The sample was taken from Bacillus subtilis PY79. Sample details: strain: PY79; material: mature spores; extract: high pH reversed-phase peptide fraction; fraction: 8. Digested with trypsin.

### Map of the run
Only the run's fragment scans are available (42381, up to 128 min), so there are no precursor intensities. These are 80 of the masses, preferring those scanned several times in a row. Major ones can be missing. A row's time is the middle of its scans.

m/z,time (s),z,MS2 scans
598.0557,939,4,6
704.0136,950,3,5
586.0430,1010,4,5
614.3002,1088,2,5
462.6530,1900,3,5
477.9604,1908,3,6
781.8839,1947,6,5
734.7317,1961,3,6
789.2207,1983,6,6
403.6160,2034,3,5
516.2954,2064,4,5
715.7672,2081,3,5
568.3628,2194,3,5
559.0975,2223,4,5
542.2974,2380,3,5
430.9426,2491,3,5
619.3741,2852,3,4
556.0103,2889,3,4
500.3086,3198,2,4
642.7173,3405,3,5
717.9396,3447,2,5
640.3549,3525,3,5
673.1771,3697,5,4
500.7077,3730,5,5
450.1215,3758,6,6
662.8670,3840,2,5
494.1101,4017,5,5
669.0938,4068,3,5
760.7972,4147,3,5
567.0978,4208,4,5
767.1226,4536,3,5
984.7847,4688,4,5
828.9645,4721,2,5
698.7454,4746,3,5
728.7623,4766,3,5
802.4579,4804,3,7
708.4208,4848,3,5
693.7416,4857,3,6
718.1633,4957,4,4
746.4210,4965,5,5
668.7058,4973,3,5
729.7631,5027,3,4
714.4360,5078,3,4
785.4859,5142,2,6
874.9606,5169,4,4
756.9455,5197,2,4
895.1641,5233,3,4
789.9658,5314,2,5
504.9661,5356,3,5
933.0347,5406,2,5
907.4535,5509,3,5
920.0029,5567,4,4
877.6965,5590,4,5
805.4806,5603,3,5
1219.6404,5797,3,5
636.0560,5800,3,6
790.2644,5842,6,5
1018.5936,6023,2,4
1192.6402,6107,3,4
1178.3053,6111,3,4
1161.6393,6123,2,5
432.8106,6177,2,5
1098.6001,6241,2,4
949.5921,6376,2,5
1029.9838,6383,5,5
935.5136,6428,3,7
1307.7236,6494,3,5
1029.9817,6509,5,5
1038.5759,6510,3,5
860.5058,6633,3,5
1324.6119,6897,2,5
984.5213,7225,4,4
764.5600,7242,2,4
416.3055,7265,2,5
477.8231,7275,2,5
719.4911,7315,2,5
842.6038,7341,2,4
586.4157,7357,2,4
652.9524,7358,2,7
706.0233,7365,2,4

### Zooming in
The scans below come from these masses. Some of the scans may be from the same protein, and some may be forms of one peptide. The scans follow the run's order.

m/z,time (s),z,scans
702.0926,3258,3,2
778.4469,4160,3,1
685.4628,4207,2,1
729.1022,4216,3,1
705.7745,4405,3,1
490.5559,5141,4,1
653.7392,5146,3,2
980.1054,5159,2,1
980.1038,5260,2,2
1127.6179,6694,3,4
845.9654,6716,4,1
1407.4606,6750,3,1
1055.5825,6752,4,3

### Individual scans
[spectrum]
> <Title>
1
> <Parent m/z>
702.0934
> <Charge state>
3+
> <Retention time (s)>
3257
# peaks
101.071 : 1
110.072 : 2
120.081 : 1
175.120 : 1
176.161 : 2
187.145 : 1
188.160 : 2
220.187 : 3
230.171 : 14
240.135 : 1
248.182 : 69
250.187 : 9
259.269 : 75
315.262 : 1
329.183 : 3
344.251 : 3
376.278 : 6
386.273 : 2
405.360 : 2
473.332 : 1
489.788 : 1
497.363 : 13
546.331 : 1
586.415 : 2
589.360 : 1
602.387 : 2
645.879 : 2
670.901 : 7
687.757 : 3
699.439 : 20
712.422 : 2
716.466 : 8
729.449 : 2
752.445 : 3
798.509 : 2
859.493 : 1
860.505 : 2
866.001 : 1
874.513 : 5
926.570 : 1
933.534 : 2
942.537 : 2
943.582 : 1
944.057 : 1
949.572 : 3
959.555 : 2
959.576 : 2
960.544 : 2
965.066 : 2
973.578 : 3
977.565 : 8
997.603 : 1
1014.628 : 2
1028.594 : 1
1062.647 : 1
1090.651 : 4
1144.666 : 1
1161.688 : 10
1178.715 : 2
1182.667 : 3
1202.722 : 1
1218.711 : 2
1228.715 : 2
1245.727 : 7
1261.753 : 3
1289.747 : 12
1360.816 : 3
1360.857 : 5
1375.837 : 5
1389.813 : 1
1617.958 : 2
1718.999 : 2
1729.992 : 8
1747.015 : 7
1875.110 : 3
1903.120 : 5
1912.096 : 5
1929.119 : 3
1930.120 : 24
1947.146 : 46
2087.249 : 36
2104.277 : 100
Fragment annotation:
101.071 → imm. Q
120.081 → imm. F
230.171 → intact tag
376.278 → y1
386.273 → b1
602.387 → y3-NH3
699.439 → y4-NH3
712.422 → b4-NH3
716.466 → y4
729.449 → b4
798.509 → y5-NH3
859.493 → b5-NH3
926.570 → y6-NH3
949.572 → a6
959.555 → b6-H2O
960.544 → b6-NH3
977.565 → b6
997.603 → y7-NH3
1014.628 → y7
1090.651 → b7
1144.666 → b8-NH3
1161.688 → b8
1261.753 → a9
1289.747 → b9
1375.837 → y10
1617.958 → y12
1718.999 → y13
2104.277 → parent
Interpretation: [TMT6plex]-RTIEFTIAQVPSRK[TMT6plex] (0.99)

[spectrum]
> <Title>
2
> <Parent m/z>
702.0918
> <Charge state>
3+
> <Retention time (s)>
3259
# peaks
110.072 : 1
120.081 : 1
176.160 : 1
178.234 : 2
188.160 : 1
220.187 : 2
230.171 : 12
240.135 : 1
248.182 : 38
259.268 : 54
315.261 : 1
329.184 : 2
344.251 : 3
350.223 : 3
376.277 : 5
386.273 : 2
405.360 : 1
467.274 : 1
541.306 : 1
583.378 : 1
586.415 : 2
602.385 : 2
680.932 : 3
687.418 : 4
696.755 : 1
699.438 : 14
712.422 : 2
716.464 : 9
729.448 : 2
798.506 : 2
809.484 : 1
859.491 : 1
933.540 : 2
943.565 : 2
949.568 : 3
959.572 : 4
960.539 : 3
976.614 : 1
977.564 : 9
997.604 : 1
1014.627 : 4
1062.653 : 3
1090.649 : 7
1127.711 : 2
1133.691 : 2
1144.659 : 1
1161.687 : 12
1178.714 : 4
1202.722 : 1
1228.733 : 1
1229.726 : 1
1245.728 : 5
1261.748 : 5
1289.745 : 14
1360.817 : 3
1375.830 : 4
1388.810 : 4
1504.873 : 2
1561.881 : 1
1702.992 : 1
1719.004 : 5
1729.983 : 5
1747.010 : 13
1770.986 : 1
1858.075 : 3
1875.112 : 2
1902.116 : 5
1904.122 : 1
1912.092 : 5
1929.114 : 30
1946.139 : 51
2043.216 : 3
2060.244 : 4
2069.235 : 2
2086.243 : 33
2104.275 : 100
Same precursor as scan 1 and at about the same time. Shared peaks include scan 1's b7, b8, b9, y1, y4, y7, y10 and y13.
Fragment annotation:
120.081 → imm. F
230.171 → intact tag
350.223 → y4-NH3 2+
376.277 → y1
386.273 → b1
583.378 → b3-NH3
602.385 → y3-NH3
699.438 → y4-NH3
712.422 → b4-NH3
716.464 → y4
729.448 → b4
798.506 → y5-NH3
809.484 → y12 2+
859.491 → b5-NH3
949.568 → a6
960.539 → b6-NH3
977.564 → b6
997.604 → y7-NH3
1014.627 → y7
1062.653 → a7
1090.649 → b7
1127.711 → y8
1133.691 → a8
1144.659 → b8-NH3
1161.687 → b8
1261.748 → a9
1289.745 → b9
1360.817 → a10
1375.830 → y10
1388.810 → b10
1504.873 → y11
1719.004 → y13
2104.275 → parent
Interpretation: [TMT6plex]-RTIEFTIAQVPSRK[TMT6plex] (0.99)

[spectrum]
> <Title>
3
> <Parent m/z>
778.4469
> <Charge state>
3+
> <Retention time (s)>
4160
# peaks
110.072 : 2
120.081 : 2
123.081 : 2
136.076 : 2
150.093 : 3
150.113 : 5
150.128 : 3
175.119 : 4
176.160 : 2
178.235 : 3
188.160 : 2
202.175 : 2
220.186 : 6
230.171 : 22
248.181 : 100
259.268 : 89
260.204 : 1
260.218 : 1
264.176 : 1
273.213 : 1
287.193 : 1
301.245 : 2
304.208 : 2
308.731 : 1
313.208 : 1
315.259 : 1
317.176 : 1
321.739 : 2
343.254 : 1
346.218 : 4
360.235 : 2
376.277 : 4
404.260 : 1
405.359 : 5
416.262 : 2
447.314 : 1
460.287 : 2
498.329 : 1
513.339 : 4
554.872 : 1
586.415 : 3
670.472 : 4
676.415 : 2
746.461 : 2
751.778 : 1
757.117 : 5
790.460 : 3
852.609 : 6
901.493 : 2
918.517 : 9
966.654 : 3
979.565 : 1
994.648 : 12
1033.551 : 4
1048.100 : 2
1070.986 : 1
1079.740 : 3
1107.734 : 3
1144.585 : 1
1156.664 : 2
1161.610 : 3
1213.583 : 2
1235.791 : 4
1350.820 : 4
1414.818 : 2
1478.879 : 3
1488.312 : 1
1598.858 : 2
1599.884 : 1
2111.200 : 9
Fragment annotation:
120.081 → imm. F
175.119 → y1
230.171 → intact tag
416.262 → y3
670.472 → b2-CH4SO
790.460 → y6
901.493 → y7-NH3
918.517 → y7
994.648 → b5-CH4SO
1033.551 → y8
1107.734 → b6-CH4SO
1144.585 → y9-NH3
1161.610 → y9
1235.791 → b7-CH4SO
1350.820 → b8-CH4SO
1414.818 → b8
1478.879 → b9-CH4SO
1598.858 → y13
Interpretation: [TMT6plex]-M[Oxidation]K[TMT6plex]PINIQDQFLNQIR isolated at M+1 (0.90)

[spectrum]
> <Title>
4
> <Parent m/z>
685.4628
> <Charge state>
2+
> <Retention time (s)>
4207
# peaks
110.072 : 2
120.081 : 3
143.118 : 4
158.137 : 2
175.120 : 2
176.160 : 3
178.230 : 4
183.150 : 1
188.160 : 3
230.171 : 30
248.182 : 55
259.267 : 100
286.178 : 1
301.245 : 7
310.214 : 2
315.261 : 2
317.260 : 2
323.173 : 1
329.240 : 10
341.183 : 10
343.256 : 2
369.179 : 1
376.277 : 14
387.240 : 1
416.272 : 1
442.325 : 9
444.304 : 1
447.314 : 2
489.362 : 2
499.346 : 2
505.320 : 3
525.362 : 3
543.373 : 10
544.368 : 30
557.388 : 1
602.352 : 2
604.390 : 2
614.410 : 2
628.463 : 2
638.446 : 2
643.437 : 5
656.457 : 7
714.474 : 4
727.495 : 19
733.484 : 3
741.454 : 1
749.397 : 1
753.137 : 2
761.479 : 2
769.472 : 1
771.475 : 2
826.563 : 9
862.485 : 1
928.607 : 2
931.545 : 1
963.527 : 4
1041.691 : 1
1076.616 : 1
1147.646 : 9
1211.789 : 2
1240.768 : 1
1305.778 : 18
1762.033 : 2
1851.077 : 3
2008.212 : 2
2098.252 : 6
Fragment annotation:
230.171 → intact tag
286.178 → internal TIA
301.245 → a1
329.240 → b1
376.277 → y1
442.325 → b2
447.314 → y2
525.362 → b3-H2O
543.373 → b3
544.368 → y3
628.463 → a4
638.446 → b4-H2O
643.437 → y4
656.457 → b4
714.474 → y5
727.495 → b5
826.563 → b6
928.607 → y7
1041.691 → y8
Interpretation: [TMT6plex]-VLTIAVPAK[TMT6plex] (0.99)

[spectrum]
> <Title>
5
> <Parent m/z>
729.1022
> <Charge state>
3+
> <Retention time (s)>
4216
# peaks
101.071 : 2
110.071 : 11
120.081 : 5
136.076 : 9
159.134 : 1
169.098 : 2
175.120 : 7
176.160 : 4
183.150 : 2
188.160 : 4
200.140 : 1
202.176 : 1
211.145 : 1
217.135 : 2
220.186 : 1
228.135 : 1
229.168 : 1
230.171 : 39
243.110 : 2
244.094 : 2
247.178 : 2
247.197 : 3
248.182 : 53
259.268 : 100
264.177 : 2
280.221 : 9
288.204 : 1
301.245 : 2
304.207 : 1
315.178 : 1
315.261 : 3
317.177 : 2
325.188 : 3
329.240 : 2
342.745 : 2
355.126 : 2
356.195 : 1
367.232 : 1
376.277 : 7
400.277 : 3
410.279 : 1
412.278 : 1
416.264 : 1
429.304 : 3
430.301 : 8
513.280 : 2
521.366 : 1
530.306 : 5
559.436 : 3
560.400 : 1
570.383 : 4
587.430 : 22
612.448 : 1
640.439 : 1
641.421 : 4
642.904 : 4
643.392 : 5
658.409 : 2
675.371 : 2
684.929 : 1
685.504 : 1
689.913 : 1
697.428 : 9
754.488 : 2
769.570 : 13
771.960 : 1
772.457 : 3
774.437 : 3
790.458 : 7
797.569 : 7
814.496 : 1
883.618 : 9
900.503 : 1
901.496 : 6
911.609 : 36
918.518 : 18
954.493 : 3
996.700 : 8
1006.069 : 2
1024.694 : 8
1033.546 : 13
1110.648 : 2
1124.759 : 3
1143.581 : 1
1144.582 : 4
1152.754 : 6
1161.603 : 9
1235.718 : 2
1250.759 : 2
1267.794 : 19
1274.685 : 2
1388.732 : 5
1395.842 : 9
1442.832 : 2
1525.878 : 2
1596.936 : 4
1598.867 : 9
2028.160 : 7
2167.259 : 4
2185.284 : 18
Fragment annotation:
101.071 → imm. Q
120.081 → imm. F
175.120 → y1
230.171 → intact tag
288.204 → y2
325.188 → internal PIN
342.745 → b2 2+
356.195 → internal NIQ
416.264 → y3
513.280 → y4-NH3
530.306 → y4
559.436 → a1
587.430 → b1
643.392 → y5
689.913 → b8-NH3 2+
769.570 → a3
771.960 → b9 2+
790.458 → y6
797.569 → b3
883.618 → a4
901.496 → y7-NH3
911.609 → b4
918.518 → y7
996.700 → a5
1024.694 → b5
1033.546 → y8
1124.759 → a6
1144.582 → y9-NH3
1152.754 → b6
1161.603 → y9
1250.759 → b7-NH3
1274.685 → y10
1388.732 → y11
1395.842 → b8
1525.878 → b9-NH3
1598.867 → y13
2185.284 → parent
Interpretation: [TMT6plex]-K[TMT6plex]PINIQDQFLNQIR (0.99)

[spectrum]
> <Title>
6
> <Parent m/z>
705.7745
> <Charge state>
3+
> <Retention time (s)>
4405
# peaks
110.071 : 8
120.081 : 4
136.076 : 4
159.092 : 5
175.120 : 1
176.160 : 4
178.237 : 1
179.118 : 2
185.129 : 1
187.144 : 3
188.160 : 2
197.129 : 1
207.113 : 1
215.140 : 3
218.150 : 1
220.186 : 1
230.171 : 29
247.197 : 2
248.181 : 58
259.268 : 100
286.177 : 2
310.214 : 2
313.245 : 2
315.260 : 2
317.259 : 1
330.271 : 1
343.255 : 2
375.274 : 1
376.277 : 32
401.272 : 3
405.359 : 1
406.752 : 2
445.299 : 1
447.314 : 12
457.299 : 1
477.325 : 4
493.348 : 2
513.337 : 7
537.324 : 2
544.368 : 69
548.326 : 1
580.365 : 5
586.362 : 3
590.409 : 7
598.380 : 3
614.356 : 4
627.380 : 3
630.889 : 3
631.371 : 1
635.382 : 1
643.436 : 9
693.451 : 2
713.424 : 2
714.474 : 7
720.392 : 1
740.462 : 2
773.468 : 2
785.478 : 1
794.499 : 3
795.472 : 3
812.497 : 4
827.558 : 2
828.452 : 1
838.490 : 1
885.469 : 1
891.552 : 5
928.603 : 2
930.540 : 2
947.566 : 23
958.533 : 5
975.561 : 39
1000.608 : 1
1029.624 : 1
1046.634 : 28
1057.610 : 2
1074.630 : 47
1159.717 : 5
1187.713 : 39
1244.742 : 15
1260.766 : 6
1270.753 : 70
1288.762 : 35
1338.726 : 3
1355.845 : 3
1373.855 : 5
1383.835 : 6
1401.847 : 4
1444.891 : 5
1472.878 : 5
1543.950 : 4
Relative to scan 4, the neutral mass is about 745.39 Da heavier. The peaks in common include scan 4's y1, y2, y3, y4, y5 and y7. Shifted by that mass: that scan's b1 to 1074.630 (b8 here), b2 to 1187.713 (b9 here), b3 to 1288.762 (b10 here), b4 to 1401.847 (b11 here), b5 to 1472.878 (b12 here).
Fragment annotation:
136.076 → imm. Y
185.129 → internal IA
187.144 → internal LT-CO
197.129 → internal VP
215.140 → internal LT
230.171 → intact tag
286.177 → internal TIA
376.277 → y1
406.752 → b6 2+
447.314 → y2
544.368 → y3
643.436 → y4
714.474 → y5
795.472 → b6-NH3
812.497 → b6
827.558 → y6
928.603 → y7
947.566 → a7
958.533 → b7-NH3
975.561 → b7
1046.634 → a8
1057.610 → b8-NH3
1074.630 → b8
1159.717 → a9
1187.713 → b9
1260.766 → a10
1270.753 → b10-H2O
1288.762 → b10
1373.855 → a11
1383.835 → b11-H2O
1401.847 → b11
1444.891 → a12
1472.878 → b12
Interpretation: [TMT6plex]-RLQAGGYVLTIAVPAK[TMT6plex] (0.99)

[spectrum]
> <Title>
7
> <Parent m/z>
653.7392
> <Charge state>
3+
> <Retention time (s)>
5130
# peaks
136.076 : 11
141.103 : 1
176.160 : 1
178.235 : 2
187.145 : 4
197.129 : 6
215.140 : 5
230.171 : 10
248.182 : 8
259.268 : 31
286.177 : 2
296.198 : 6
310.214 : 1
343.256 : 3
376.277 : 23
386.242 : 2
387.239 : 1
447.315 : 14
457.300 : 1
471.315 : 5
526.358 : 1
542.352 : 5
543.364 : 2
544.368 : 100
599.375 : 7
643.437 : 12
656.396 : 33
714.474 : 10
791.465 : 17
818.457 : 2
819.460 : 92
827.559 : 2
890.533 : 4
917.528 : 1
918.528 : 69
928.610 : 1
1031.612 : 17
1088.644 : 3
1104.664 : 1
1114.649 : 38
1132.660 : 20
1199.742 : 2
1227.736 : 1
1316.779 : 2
Compared with scan 6, this peptide measures about 156.11 Da lighter. The peaks in common include that scan's y1, y2, y3, y4, y5, y6 and y7. Shifted by that mass: that scan's b6 to 656.396 (b5 here), b7 to 819.460 (b6 here), b8 to 918.528 (b7 here), b9 to 1031.612 (b8 here), b10 to 1132.660 (b9 here).
Fragment annotation:
136.076 → imm. Y
187.145 → internal LT-CO
197.129 → internal VP
215.140 → internal LT
230.171 → intact tag
286.177 → internal TIA
343.256 → b1
376.277 → y1
447.315 → y2
471.315 → b2
526.358 → y3-H2O
542.352 → b3
544.368 → y3
599.375 → b4
643.437 → y4
656.396 → b5
714.474 → y5
791.465 → a6
819.460 → b6
827.559 → y6
890.533 → a7
918.528 → b7
928.610 → y7
1031.612 → b8
1104.664 → a9
1114.649 → b9-H2O
1132.660 → b9
1227.736 → b10-H2O
1316.779 → b11
Interpretation: [TMT6plex]-LQAGGYVLTIAVPAK[TMT6plex] (0.99)

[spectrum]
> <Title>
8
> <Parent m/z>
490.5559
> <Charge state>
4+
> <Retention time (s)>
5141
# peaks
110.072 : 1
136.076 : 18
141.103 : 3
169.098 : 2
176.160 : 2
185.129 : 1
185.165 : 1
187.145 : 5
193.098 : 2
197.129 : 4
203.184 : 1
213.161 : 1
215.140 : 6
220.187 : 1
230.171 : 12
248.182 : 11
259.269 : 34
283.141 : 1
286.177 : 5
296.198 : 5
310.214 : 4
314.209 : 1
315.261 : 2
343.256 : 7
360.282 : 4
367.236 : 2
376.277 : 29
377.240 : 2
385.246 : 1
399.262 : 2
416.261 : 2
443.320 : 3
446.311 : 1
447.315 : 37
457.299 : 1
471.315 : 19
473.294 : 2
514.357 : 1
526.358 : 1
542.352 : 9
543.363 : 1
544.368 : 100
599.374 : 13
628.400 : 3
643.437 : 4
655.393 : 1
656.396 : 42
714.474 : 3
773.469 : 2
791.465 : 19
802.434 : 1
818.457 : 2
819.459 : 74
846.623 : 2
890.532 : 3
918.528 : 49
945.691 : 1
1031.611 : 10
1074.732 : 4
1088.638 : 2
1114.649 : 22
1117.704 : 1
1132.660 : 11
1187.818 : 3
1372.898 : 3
The same neutral mass as scan 7, at another charge and at about the same time. Recurring here: that scan's b7, b8, b9, y1, y2, y3, y4 and y5.
Fragment annotation:
136.076 → imm. Y
141.103 → internal PA-CO
169.098 → internal PA
185.129 → internal IA
185.165 → internal VL-CO
187.145 → internal LT-CO
197.129 → internal VP
213.161 → internal VL
215.140 → internal LT
230.171 → intact tag
286.177 → internal TIA
296.198 → internal VLT-H2O
314.209 → internal VLT
315.261 → a1
343.256 → b1
376.277 → y1
385.246 → internal TIAV
399.262 → internal LTIA
443.320 → a2
447.315 → y2
471.315 → b2
514.357 → a3
526.358 → y3-H2O
542.352 → b3
544.368 → y3
599.374 → b4
628.400 → a5
643.437 → y4
656.396 → b5
714.474 → y5
791.465 → a6
802.434 → b6-NH3
819.459 → b6
890.532 → a7
918.528 → b7
1031.611 → b8
1114.649 → b9-H2O
1132.660 → b9
Interpretation: [TMT6plex]-LQAGGYVLTIAVPAK[TMT6plex] (0.99)

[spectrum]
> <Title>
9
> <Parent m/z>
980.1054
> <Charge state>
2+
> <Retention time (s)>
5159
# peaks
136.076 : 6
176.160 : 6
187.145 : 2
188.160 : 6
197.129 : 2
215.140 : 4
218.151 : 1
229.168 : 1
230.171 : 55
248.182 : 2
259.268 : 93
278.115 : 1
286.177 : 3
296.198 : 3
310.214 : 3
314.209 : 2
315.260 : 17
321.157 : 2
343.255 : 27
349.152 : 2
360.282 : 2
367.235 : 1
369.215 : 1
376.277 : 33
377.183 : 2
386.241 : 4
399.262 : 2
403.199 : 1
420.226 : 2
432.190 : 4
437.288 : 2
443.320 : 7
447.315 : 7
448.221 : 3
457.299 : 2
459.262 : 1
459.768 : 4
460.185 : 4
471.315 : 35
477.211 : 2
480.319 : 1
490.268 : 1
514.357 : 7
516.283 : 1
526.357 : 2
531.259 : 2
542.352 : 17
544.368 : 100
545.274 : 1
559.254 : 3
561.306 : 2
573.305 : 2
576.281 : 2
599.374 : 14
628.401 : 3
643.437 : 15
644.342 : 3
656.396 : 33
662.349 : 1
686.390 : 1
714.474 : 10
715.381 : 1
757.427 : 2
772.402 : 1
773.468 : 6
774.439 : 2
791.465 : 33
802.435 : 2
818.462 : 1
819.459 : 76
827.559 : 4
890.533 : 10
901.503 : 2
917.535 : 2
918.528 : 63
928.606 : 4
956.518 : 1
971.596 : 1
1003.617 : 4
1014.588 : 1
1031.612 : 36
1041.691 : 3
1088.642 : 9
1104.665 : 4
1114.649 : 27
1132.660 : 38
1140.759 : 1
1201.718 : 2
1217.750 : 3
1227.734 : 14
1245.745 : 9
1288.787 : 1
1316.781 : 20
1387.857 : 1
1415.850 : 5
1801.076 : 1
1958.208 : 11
Same neutral mass as scan 7, at another charge and at about the same time. Recurring here: that scan's b11, y1, y2, y3, y4, y5, y6 and y7.
Fragment annotation:
136.076 → imm. Y
187.145 → internal LT-CO
197.129 → internal VP
215.140 → internal LT
230.171 → intact tag
278.115 → internal GGY
286.177 → internal TIA
296.198 → internal VLT-H2O
314.209 → internal VLT
315.260 → a1
343.255 → b1
349.152 → internal AGGY
376.277 → y1
377.183 → internal GGYV
399.262 → internal LTIA
443.320 → a2
447.315 → y2
471.315 → b2
514.357 → a3
526.357 → y3-H2O
542.352 → b3
544.368 → y3
599.374 → b4
628.401 → a5
643.437 → y4
656.396 → b5
714.474 → y5
791.465 → a6
802.435 → b6-NH3
819.459 → b6
827.559 → y6
890.533 → a7
901.503 → b7-NH3
918.528 → b7
928.606 → y7
971.596 → parent-NH3 2+
1003.617 → a8
1014.588 → b8-NH3
1031.612 → b8
1041.691 → y8
1104.665 → a9
1114.649 → b9-H2O
1132.660 → b9
1140.759 → y9
1217.750 → a10
1227.734 → b10-H2O
1245.745 → b10
1288.787 → a11
1316.781 → b11
1387.857 → a12
1415.850 → b12
Interpretation: [TMT6plex]-LQAGGYVLTIAVPAK[TMT6plex] (0.99)

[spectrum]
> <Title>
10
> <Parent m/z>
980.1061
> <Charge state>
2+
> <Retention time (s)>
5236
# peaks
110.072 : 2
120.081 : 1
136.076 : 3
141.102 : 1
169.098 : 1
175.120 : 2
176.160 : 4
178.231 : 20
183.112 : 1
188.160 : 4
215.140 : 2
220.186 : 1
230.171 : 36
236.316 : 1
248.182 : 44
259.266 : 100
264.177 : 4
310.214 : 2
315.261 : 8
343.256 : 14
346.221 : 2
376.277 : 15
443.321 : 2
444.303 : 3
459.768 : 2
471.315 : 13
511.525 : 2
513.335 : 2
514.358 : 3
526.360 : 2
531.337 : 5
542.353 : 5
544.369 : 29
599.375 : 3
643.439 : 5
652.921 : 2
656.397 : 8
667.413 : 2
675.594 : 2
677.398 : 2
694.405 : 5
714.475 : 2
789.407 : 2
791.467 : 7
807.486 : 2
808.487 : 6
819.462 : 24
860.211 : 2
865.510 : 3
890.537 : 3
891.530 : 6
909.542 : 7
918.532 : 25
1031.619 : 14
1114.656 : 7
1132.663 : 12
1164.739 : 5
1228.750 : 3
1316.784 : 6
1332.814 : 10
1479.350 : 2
Same precursor as scan 9. The peaks in common include that scan's b7, b8, b9, b11, y1, y3, y4 and y5.
Fragment annotation:
136.076 → imm. Y
230.171 → intact tag
315.261 → a1
343.256 → b1
376.277 → y1
443.321 → a2
471.315 → b2
514.358 → a3
526.360 → y3-H2O
542.353 → b3
544.369 → y3
599.375 → b4
643.439 → y4
656.397 → b5
714.475 → y5
791.467 → a6
819.462 → b6
890.537 → a7
918.532 → b7
1031.619 → b8
1114.656 → b9-H2O
1132.663 → b9
1316.784 → b11
Interpretation: [TMT6plex]-LQAGGYVLTIAVPAK[TMT6plex] (0.99)

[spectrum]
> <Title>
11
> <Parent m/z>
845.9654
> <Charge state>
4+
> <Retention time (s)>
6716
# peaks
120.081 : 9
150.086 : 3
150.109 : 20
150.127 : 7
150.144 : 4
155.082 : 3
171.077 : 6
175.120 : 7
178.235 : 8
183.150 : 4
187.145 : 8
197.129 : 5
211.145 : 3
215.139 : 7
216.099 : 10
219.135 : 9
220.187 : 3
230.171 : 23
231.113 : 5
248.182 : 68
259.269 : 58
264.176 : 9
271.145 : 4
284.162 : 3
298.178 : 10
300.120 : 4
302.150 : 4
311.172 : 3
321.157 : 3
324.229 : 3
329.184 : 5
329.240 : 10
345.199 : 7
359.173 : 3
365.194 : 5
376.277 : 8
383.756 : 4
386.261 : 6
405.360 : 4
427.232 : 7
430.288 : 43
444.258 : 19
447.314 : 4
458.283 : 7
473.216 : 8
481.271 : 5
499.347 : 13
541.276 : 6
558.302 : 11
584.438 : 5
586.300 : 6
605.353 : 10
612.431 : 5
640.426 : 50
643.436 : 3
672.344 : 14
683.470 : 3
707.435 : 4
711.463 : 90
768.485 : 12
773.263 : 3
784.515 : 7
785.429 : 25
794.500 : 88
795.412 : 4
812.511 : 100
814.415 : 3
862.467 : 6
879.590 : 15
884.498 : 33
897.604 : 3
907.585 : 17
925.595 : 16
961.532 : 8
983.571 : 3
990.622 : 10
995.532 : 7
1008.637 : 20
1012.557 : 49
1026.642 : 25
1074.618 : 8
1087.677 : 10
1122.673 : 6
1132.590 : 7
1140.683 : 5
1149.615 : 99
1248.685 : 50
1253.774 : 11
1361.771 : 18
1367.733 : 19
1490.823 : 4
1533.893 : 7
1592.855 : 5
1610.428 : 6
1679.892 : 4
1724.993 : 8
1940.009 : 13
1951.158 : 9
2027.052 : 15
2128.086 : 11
Fragment annotation:
120.081 → imm. F
175.120 → y1
183.150 → internal PL-CO
187.145 → internal TI-CO
197.129 → internal TI-H2O
211.145 → internal PL
215.139 → internal TI
216.099 → internal TN
230.171 → intact tag
271.145 → y5-NH3 2+
311.172 → internal ITN-H2O
329.184 → internal ITN
329.240 → b1
365.194 → internal VHQ
427.232 → y4-NH3
430.288 → b2
444.258 → y4
499.347 → a3
541.276 → y5-NH3
558.302 → y5
612.431 → a4
640.426 → b4
672.344 → y6
683.470 → a5
711.463 → b5
784.515 → a6
785.429 → y7
794.500 → b6-H2O
812.511 → b6
884.498 → y8
897.604 → a7
907.585 → b7-H2O
925.595 → b7
995.532 → y9-NH3
1008.637 → b8-H2O
1012.557 → y9
1026.642 → b8
1122.673 → b9-H2O
1132.590 → y10-NH3
1140.683 → b9
1149.615 → y10
1248.685 → y11
1253.774 → b10
1361.771 → y12
1490.823 → y13
1940.009 → y18
2027.052 → y19
2128.086 → y20
Interpretation: [TMT6plex]-VTPLATITNLTSGGFSTEIVHQVLNNPTAR (0.99)
Probably mixed in: [TMT6plex]-VGYQGQVLPILLASYM[Oxidation]LAK[TMT6plex] [z=3] - y1 376.277, b2 386.261, y2 447.314, y4 707.435, b6 862.467, b7 961.532, b8 1074.618

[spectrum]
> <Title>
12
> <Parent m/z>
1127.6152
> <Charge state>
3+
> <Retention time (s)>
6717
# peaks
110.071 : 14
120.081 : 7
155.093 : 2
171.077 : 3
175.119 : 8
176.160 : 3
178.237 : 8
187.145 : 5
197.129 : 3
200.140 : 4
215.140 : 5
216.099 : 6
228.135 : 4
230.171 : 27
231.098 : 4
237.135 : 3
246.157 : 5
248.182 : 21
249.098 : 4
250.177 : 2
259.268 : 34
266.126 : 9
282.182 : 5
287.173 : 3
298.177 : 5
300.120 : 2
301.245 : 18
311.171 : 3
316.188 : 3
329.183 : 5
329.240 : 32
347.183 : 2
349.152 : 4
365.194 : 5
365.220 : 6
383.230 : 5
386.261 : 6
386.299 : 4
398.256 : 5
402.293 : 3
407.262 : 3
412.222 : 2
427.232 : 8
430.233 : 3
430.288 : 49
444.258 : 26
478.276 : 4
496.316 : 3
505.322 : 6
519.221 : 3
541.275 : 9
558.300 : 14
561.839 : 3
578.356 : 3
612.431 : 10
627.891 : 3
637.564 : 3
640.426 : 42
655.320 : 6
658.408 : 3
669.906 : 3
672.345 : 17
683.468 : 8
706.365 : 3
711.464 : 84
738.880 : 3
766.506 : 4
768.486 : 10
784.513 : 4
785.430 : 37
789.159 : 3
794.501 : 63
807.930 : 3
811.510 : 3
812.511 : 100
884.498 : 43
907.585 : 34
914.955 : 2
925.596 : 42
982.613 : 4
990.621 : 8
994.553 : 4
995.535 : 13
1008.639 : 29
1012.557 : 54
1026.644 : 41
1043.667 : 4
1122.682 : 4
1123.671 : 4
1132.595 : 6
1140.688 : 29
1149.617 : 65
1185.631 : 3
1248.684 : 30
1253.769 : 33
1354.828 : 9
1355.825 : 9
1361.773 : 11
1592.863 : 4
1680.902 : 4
The same neutral mass as scan 11, at another charge and at about the same time. Recurring here: that scan's y5, y6, y7, y8, y9, y10, y11 and y12.
Fragment annotation:
110.071 → imm. H
120.081 → imm. F
175.119 → y1
187.145 → internal TI-CO
197.129 → internal TI-H2O
200.140 → internal NL-CO
215.140 → internal TI
216.099 → internal TN
228.135 → internal NL
230.171 → intact tag
231.098 → internal TE
237.135 → internal VH
246.157 → y2
266.126 → internal HQ
282.182 → internal PLA
298.177 → internal TIT-H2O
301.245 → a1
311.171 → internal ITN-H2O
316.188 → internal TIT
329.183 → internal ITN
329.240 → b1
349.152 → internal SGGF
365.194 → internal VHQ
383.230 → internal TPLA
402.293 → a2
427.232 → y4-NH3
430.233 → internal TITN
430.288 → b2
444.258 → y4
478.276 → internal IVHQ
496.316 → internal PLATI
541.275 → y5-NH3
558.300 → y5
612.431 → a4
640.426 → b4
655.320 → y6-NH3
672.345 → y6
683.468 → a5
711.464 → b5
784.513 → a6
785.430 → y7
794.501 → b6-H2O
812.511 → b6
884.498 → y8
907.585 → b7-H2O
925.596 → b7
994.553 → y9-H2O
995.535 → y9-NH3
1008.639 → b8-H2O
1012.557 → y9
1026.644 → b8
1122.682 → b9-H2O
1132.595 → y10-NH3
1140.688 → b9
1149.617 → y10
1248.684 → y11
1253.769 → b10
1354.828 → b11
1355.825 → b11 isotope
1361.773 → y12
Interpretation: [TMT6plex]-VTPLATITNLTSGGFSTEIVHQVLNNPTAR (0.99)

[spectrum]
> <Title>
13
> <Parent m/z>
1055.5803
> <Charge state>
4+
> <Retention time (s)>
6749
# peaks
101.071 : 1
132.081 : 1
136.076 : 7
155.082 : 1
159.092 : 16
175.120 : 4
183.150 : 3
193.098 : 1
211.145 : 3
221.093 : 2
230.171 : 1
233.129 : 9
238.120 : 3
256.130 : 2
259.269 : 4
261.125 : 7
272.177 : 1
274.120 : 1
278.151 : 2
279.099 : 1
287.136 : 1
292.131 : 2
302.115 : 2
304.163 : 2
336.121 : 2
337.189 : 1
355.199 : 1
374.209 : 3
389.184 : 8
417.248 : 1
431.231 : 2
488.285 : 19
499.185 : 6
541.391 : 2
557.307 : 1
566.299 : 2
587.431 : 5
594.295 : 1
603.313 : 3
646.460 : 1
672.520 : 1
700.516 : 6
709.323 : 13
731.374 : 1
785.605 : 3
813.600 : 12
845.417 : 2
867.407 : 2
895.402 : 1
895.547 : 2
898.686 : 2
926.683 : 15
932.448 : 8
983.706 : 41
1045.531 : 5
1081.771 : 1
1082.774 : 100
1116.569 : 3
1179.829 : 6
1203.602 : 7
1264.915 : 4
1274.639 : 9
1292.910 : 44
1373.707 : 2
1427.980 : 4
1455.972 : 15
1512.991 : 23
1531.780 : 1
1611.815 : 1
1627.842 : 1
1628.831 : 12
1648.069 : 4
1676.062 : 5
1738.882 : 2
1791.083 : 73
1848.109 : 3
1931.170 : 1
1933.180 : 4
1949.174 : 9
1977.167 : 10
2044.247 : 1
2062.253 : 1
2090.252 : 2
Fragment annotation:
101.071 → imm. Q
136.076 → imm. Y
155.082 → internal PG
159.092 → imm. W
175.120 → y1
183.150 → internal PL-CO
193.098 → internal YG-CO
211.145 → internal PL
221.093 → internal YG
230.171 → intact tag
233.129 → internal PY-CO
238.120 → internal PGT-H2O
256.130 → internal PGT
261.125 → internal PY
274.120 → internal DW-CO
279.099 → internal YD
287.136 → y2-NH3
292.131 → internal YQ
302.115 → internal DW
304.163 → y2
336.121 → internal GYD
355.199 → internal PGTV
374.209 → internal PLY
389.184 → internal PYQ
417.248 → y3
431.231 → internal PLYG
488.285 → y4
499.185 → internal YGYD
587.431 → b1
594.295 → internal PLYGY
603.313 → y5
672.520 → a2
700.516 → b2
709.323 → internal PLYGYD
731.374 → y6
785.605 → a3
813.600 → b3
845.417 → y7
898.686 → a4
926.683 → b4
932.448 → y8
983.706 → b5
1045.531 → y9
1082.774 → b6
1116.569 → y10
1179.829 → b7
1203.602 → y11
1264.915 → a8
1274.639 → y12
1292.910 → b8
1373.707 → y13
1427.980 → a9
1455.972 → b9
1512.991 → b10
1531.780 → y15
1611.815 → y16-NH3
1628.831 → y16
1648.069 → a11
1676.062 → b11
1738.882 → y17-H2O
1791.083 → b12
1949.174 → a13
1977.167 → b13
2062.253 → a14
2090.252 → b14
Interpretation: [TMT6plex]-K[TMT6plex]IIIGVPLYGYDWIIPYQPGTVASAISNQN[Deamidated]AIER (0.99)

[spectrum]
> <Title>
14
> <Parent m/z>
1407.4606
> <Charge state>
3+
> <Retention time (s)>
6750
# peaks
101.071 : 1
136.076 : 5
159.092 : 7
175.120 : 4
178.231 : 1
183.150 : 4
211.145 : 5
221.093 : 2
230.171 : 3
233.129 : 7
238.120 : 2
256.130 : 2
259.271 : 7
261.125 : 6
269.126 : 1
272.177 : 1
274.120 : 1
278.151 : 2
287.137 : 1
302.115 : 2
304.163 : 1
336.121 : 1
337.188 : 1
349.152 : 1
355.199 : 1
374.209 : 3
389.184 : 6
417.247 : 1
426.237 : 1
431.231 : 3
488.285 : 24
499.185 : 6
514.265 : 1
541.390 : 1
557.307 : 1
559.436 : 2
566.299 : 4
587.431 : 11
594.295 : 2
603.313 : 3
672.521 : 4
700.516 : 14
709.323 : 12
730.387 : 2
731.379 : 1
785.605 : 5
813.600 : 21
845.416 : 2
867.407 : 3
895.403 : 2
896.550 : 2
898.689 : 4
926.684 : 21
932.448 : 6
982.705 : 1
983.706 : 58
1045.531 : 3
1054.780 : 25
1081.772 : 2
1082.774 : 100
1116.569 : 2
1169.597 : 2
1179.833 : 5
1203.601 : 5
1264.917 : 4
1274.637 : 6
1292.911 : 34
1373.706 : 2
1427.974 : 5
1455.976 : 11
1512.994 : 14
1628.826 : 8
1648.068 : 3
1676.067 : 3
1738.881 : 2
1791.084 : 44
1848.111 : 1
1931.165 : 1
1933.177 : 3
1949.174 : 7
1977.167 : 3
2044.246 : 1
Fragment annotation:
101.071 → imm. Q
136.076 → imm. Y
159.092 → imm. W
175.120 → y1
183.150 → internal PL-CO
211.145 → internal PL
221.093 → internal YG
230.171 → intact tag
233.129 → internal PY-CO
238.120 → internal PGT-H2O
256.130 → internal PGT
261.125 → internal PY
274.120 → internal DW-CO
287.137 → y2-NH3
302.115 → internal DW
304.163 → y2
336.121 → internal GYD
355.199 → internal PGTV
374.209 → internal PLY
389.184 → internal PYQ
417.247 → y3
426.237 → internal PGTVA
431.231 → internal PLYG
488.285 → y4
499.185 → internal YGYD
514.265 → y9-H2O 2+
559.436 → a1
587.431 → b1
594.295 → internal PLYGY
603.313 → y5
672.521 → a2
700.516 → b2
709.323 → internal PLYGYD
785.605 → a3
813.600 → b3
845.416 → y7
898.689 → a4
926.684 → b4
932.448 → y8
983.706 → b5
1045.531 → y9
1054.780 → a6
1082.774 → b6
1116.569 → y10
1179.833 → b7
1203.601 → y11
1264.917 → a8
1274.637 → y12
1292.911 → b8
1373.706 → y13
1427.974 → a9
1455.976 → b9
1512.994 → b10
1628.826 → y16
1648.068 → a11
1676.067 → b11
1738.881 → y17-H2O
1791.084 → b12
1949.174 → a13
1977.167 → b13
Interpretation: [TMT6plex]-K[TMT6plex]IIIGVPLYGYDWIIPYQPGTVASAISNQN[Deamidated]AIER isolated at M+1 (0.85)

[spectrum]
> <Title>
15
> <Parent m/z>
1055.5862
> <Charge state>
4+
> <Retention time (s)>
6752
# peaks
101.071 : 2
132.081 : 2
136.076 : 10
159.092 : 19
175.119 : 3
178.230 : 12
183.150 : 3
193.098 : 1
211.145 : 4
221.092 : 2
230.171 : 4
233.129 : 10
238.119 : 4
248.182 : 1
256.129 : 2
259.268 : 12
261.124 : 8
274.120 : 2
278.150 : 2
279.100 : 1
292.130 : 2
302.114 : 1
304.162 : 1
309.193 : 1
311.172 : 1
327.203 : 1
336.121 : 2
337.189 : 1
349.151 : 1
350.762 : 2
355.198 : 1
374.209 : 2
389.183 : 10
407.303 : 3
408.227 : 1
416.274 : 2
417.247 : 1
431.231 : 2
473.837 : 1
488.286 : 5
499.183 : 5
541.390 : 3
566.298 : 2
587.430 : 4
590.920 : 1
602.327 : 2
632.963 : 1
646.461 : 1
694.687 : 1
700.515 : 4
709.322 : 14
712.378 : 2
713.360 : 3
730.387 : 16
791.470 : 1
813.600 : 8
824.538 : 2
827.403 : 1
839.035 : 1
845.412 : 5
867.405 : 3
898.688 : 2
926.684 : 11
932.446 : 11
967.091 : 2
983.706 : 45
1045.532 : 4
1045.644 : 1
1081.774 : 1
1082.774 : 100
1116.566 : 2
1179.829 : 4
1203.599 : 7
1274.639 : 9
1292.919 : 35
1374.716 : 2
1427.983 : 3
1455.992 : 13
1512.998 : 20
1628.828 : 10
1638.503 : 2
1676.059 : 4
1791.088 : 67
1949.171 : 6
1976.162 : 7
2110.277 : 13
The same precursor as scan 13 and at about the same time. A modification may sit on another residue here, which would move the fragments between the two sites. The peaks in common include scan 13's y4, y7, y8, y9, y10, y11, y12 and y16.
Fragment annotation:
101.071 → imm. Q
136.076 → imm. Y
159.092 → imm. W
175.119 → y1
183.150 → internal PL-CO
193.098 → internal YG-CO
211.145 → internal PL
221.092 → internal YG
230.171 → intact tag
233.129 → internal PY-CO
238.119 → internal PGT-H2O
256.129 → internal PGT
261.124 → internal PY
274.120 → internal DW-CO
279.100 → internal YD
292.130 → internal YQ
302.114 → internal DW
304.162 → y2
336.121 → internal GYD
350.762 → b2 2+
355.198 → internal PGTV
374.209 → internal PLY
389.183 → internal PYQ
407.303 → b3 2+
417.247 → y3
431.231 → internal PLYG
488.286 → y4
499.183 → internal YGYD
587.430 → b1
602.327 → y5
700.515 → b2
709.322 → internal PLYGYD
712.378 → y6-H2O
713.360 → y6-NH3
730.387 → y6
813.600 → b3
827.403 → y7-H2O
845.412 → y7
898.688 → a4
926.684 → b4
932.446 → y8
983.706 → b5
1045.532 → y9
1082.774 → b6
1116.566 → y10
1179.829 → b7
1203.599 → y11
1274.639 → y12
1292.919 → b8
1512.998 → b10
1628.828 → y16
1676.059 → b11
1791.088 → b12
Interpretation: [TMT6plex]-K[TMT6plex]IIIGVPLYGYDWIIPYQPGTVASAISN[Deamidated]QNAIER (0.99)

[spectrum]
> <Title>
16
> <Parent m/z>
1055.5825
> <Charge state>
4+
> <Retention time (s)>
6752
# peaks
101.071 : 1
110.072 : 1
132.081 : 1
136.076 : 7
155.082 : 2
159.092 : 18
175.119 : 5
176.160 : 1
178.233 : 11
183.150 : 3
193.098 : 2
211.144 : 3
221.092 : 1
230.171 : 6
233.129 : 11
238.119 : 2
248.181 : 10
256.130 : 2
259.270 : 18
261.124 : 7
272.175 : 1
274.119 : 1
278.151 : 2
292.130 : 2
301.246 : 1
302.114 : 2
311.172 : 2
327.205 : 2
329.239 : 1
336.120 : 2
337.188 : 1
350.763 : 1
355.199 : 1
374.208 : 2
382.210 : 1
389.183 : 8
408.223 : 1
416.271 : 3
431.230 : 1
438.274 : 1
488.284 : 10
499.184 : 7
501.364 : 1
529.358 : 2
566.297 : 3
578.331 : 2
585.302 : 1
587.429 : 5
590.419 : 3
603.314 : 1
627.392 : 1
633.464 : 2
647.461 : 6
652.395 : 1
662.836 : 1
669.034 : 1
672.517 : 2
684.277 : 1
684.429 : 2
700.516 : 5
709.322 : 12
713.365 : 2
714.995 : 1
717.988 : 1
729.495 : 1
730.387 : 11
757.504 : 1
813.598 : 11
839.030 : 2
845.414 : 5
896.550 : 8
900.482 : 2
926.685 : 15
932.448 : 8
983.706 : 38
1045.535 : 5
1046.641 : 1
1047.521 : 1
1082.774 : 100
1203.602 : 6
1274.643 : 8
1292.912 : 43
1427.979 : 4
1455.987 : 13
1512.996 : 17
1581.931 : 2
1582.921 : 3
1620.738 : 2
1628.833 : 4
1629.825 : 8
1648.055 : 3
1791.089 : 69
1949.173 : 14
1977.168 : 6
The same precursor as scan 13 and at about the same time. A modification may sit on another residue here, which would move the fragments between the two sites. Shared peaks include that scan's y1, y4, y7, y8, y9, y11, y12 and y16.
Fragment annotation:
101.071 → imm. Q
136.076 → imm. Y
155.082 → internal PG
159.092 → imm. W
175.119 → y1
183.150 → internal PL-CO
193.098 → internal YG-CO
211.144 → internal PL
221.092 → internal YG
230.171 → intact tag
233.129 → internal PY-CO
238.119 → internal PGT-H2O
256.130 → internal PGT
261.124 → internal PY
274.119 → internal DW-CO
292.130 → internal YQ
302.114 → internal DW
336.120 → internal GYD
350.763 → b2 2+
355.199 → internal PGTV
374.208 → internal PLY
389.183 → internal PYQ
431.230 → internal PLYG
488.284 → y4
499.184 → internal YGYD
585.302 → y5-NH3
587.429 → b1
590.419 → b7 2+
672.517 → a2
700.516 → b2
709.322 → internal PLYGYD
713.365 → y6-NH3
730.387 → y6
813.598 → b3
845.414 → y7
926.685 → b4
932.448 → y8
983.706 → b5
1045.535 → y9
1082.774 → b6
1203.602 → y11
1274.643 → y12
1292.912 → b8
1427.979 → a9
1455.987 → b9
1512.996 → b10
1628.833 → y16
1629.825 → y16 isotope
1791.089 → b12
1949.173 → a13
1977.168 → b13
Interpretation: [TMT6plex]-K[TMT6plex]IIIGVPLYGYDWIIPYQPGTVASAISN[Deamidated]QNAIER (0.95)

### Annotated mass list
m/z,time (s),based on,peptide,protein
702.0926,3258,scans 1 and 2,[TMT6plex]-RTIEFTIAQVPSRK[TMT6plex],ydhD
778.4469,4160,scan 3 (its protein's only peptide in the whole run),[TMT6plex]-M[Oxidation]K[TMT6plex]PINIQDQFLNQIR isolated at M+1,hfq (rests on one peptide)
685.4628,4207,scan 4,[TMT6plex]-VLTIAVPAK[TMT6plex],ydhD
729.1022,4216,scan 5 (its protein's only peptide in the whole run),[TMT6plex]-K[TMT6plex]PINIQDQFLNQIR,hfq (rests on one peptide)
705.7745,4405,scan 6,[TMT6plex]-RLQAGGYVLTIAVPAK[TMT6plex],ydhD
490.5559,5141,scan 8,[TMT6plex]-LQAGGYVLTIAVPAK[TMT6plex],ydhD
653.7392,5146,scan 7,[TMT6plex]-LQAGGYVLTIAVPAK[TMT6plex],ydhD
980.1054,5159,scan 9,[TMT6plex]-LQAGGYVLTIAVPAK[TMT6plex],ydhD
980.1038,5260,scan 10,[TMT6plex]-LQAGGYVLTIAVPAK[TMT6plex],ydhD
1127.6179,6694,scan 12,[TMT6plex]-VTPLATITNLTSGGFSTEIVHQVLNNPTAR,ydhD
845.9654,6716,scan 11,[TMT6plex]-VTPLATITNLTSGGFSTEIVHQVLNNPTAR,ydhD
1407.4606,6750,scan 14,[TMT6plex]-K[TMT6plex]IIIGVPLYGYDWIIPYQPGTVASAISNQN[Deamidated]AIER isolated at M+1,ydhD
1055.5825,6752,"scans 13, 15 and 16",[TMT6plex]-K[TMT6plex]IIIGVPLYGYDWIIPYQPGTVASAISN[Deamidated]QNAIER,ydhD

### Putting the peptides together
- Scans 1, 2, 4, 6, 7, 8, 9, 10, 11, 12, 13, 14, 15 and 16: 6 peptides of Putative sporulation-specific glycosylase YdhD (ydhD, O05495). These scans cover residues 159-188, 232-247 and 295-341 of its 420 residues.
- Scans 3 and 5: 2 peptides of RNA-binding protein Hfq (hfq, O31796). These scans cover residues 1-15 of its 73 residues.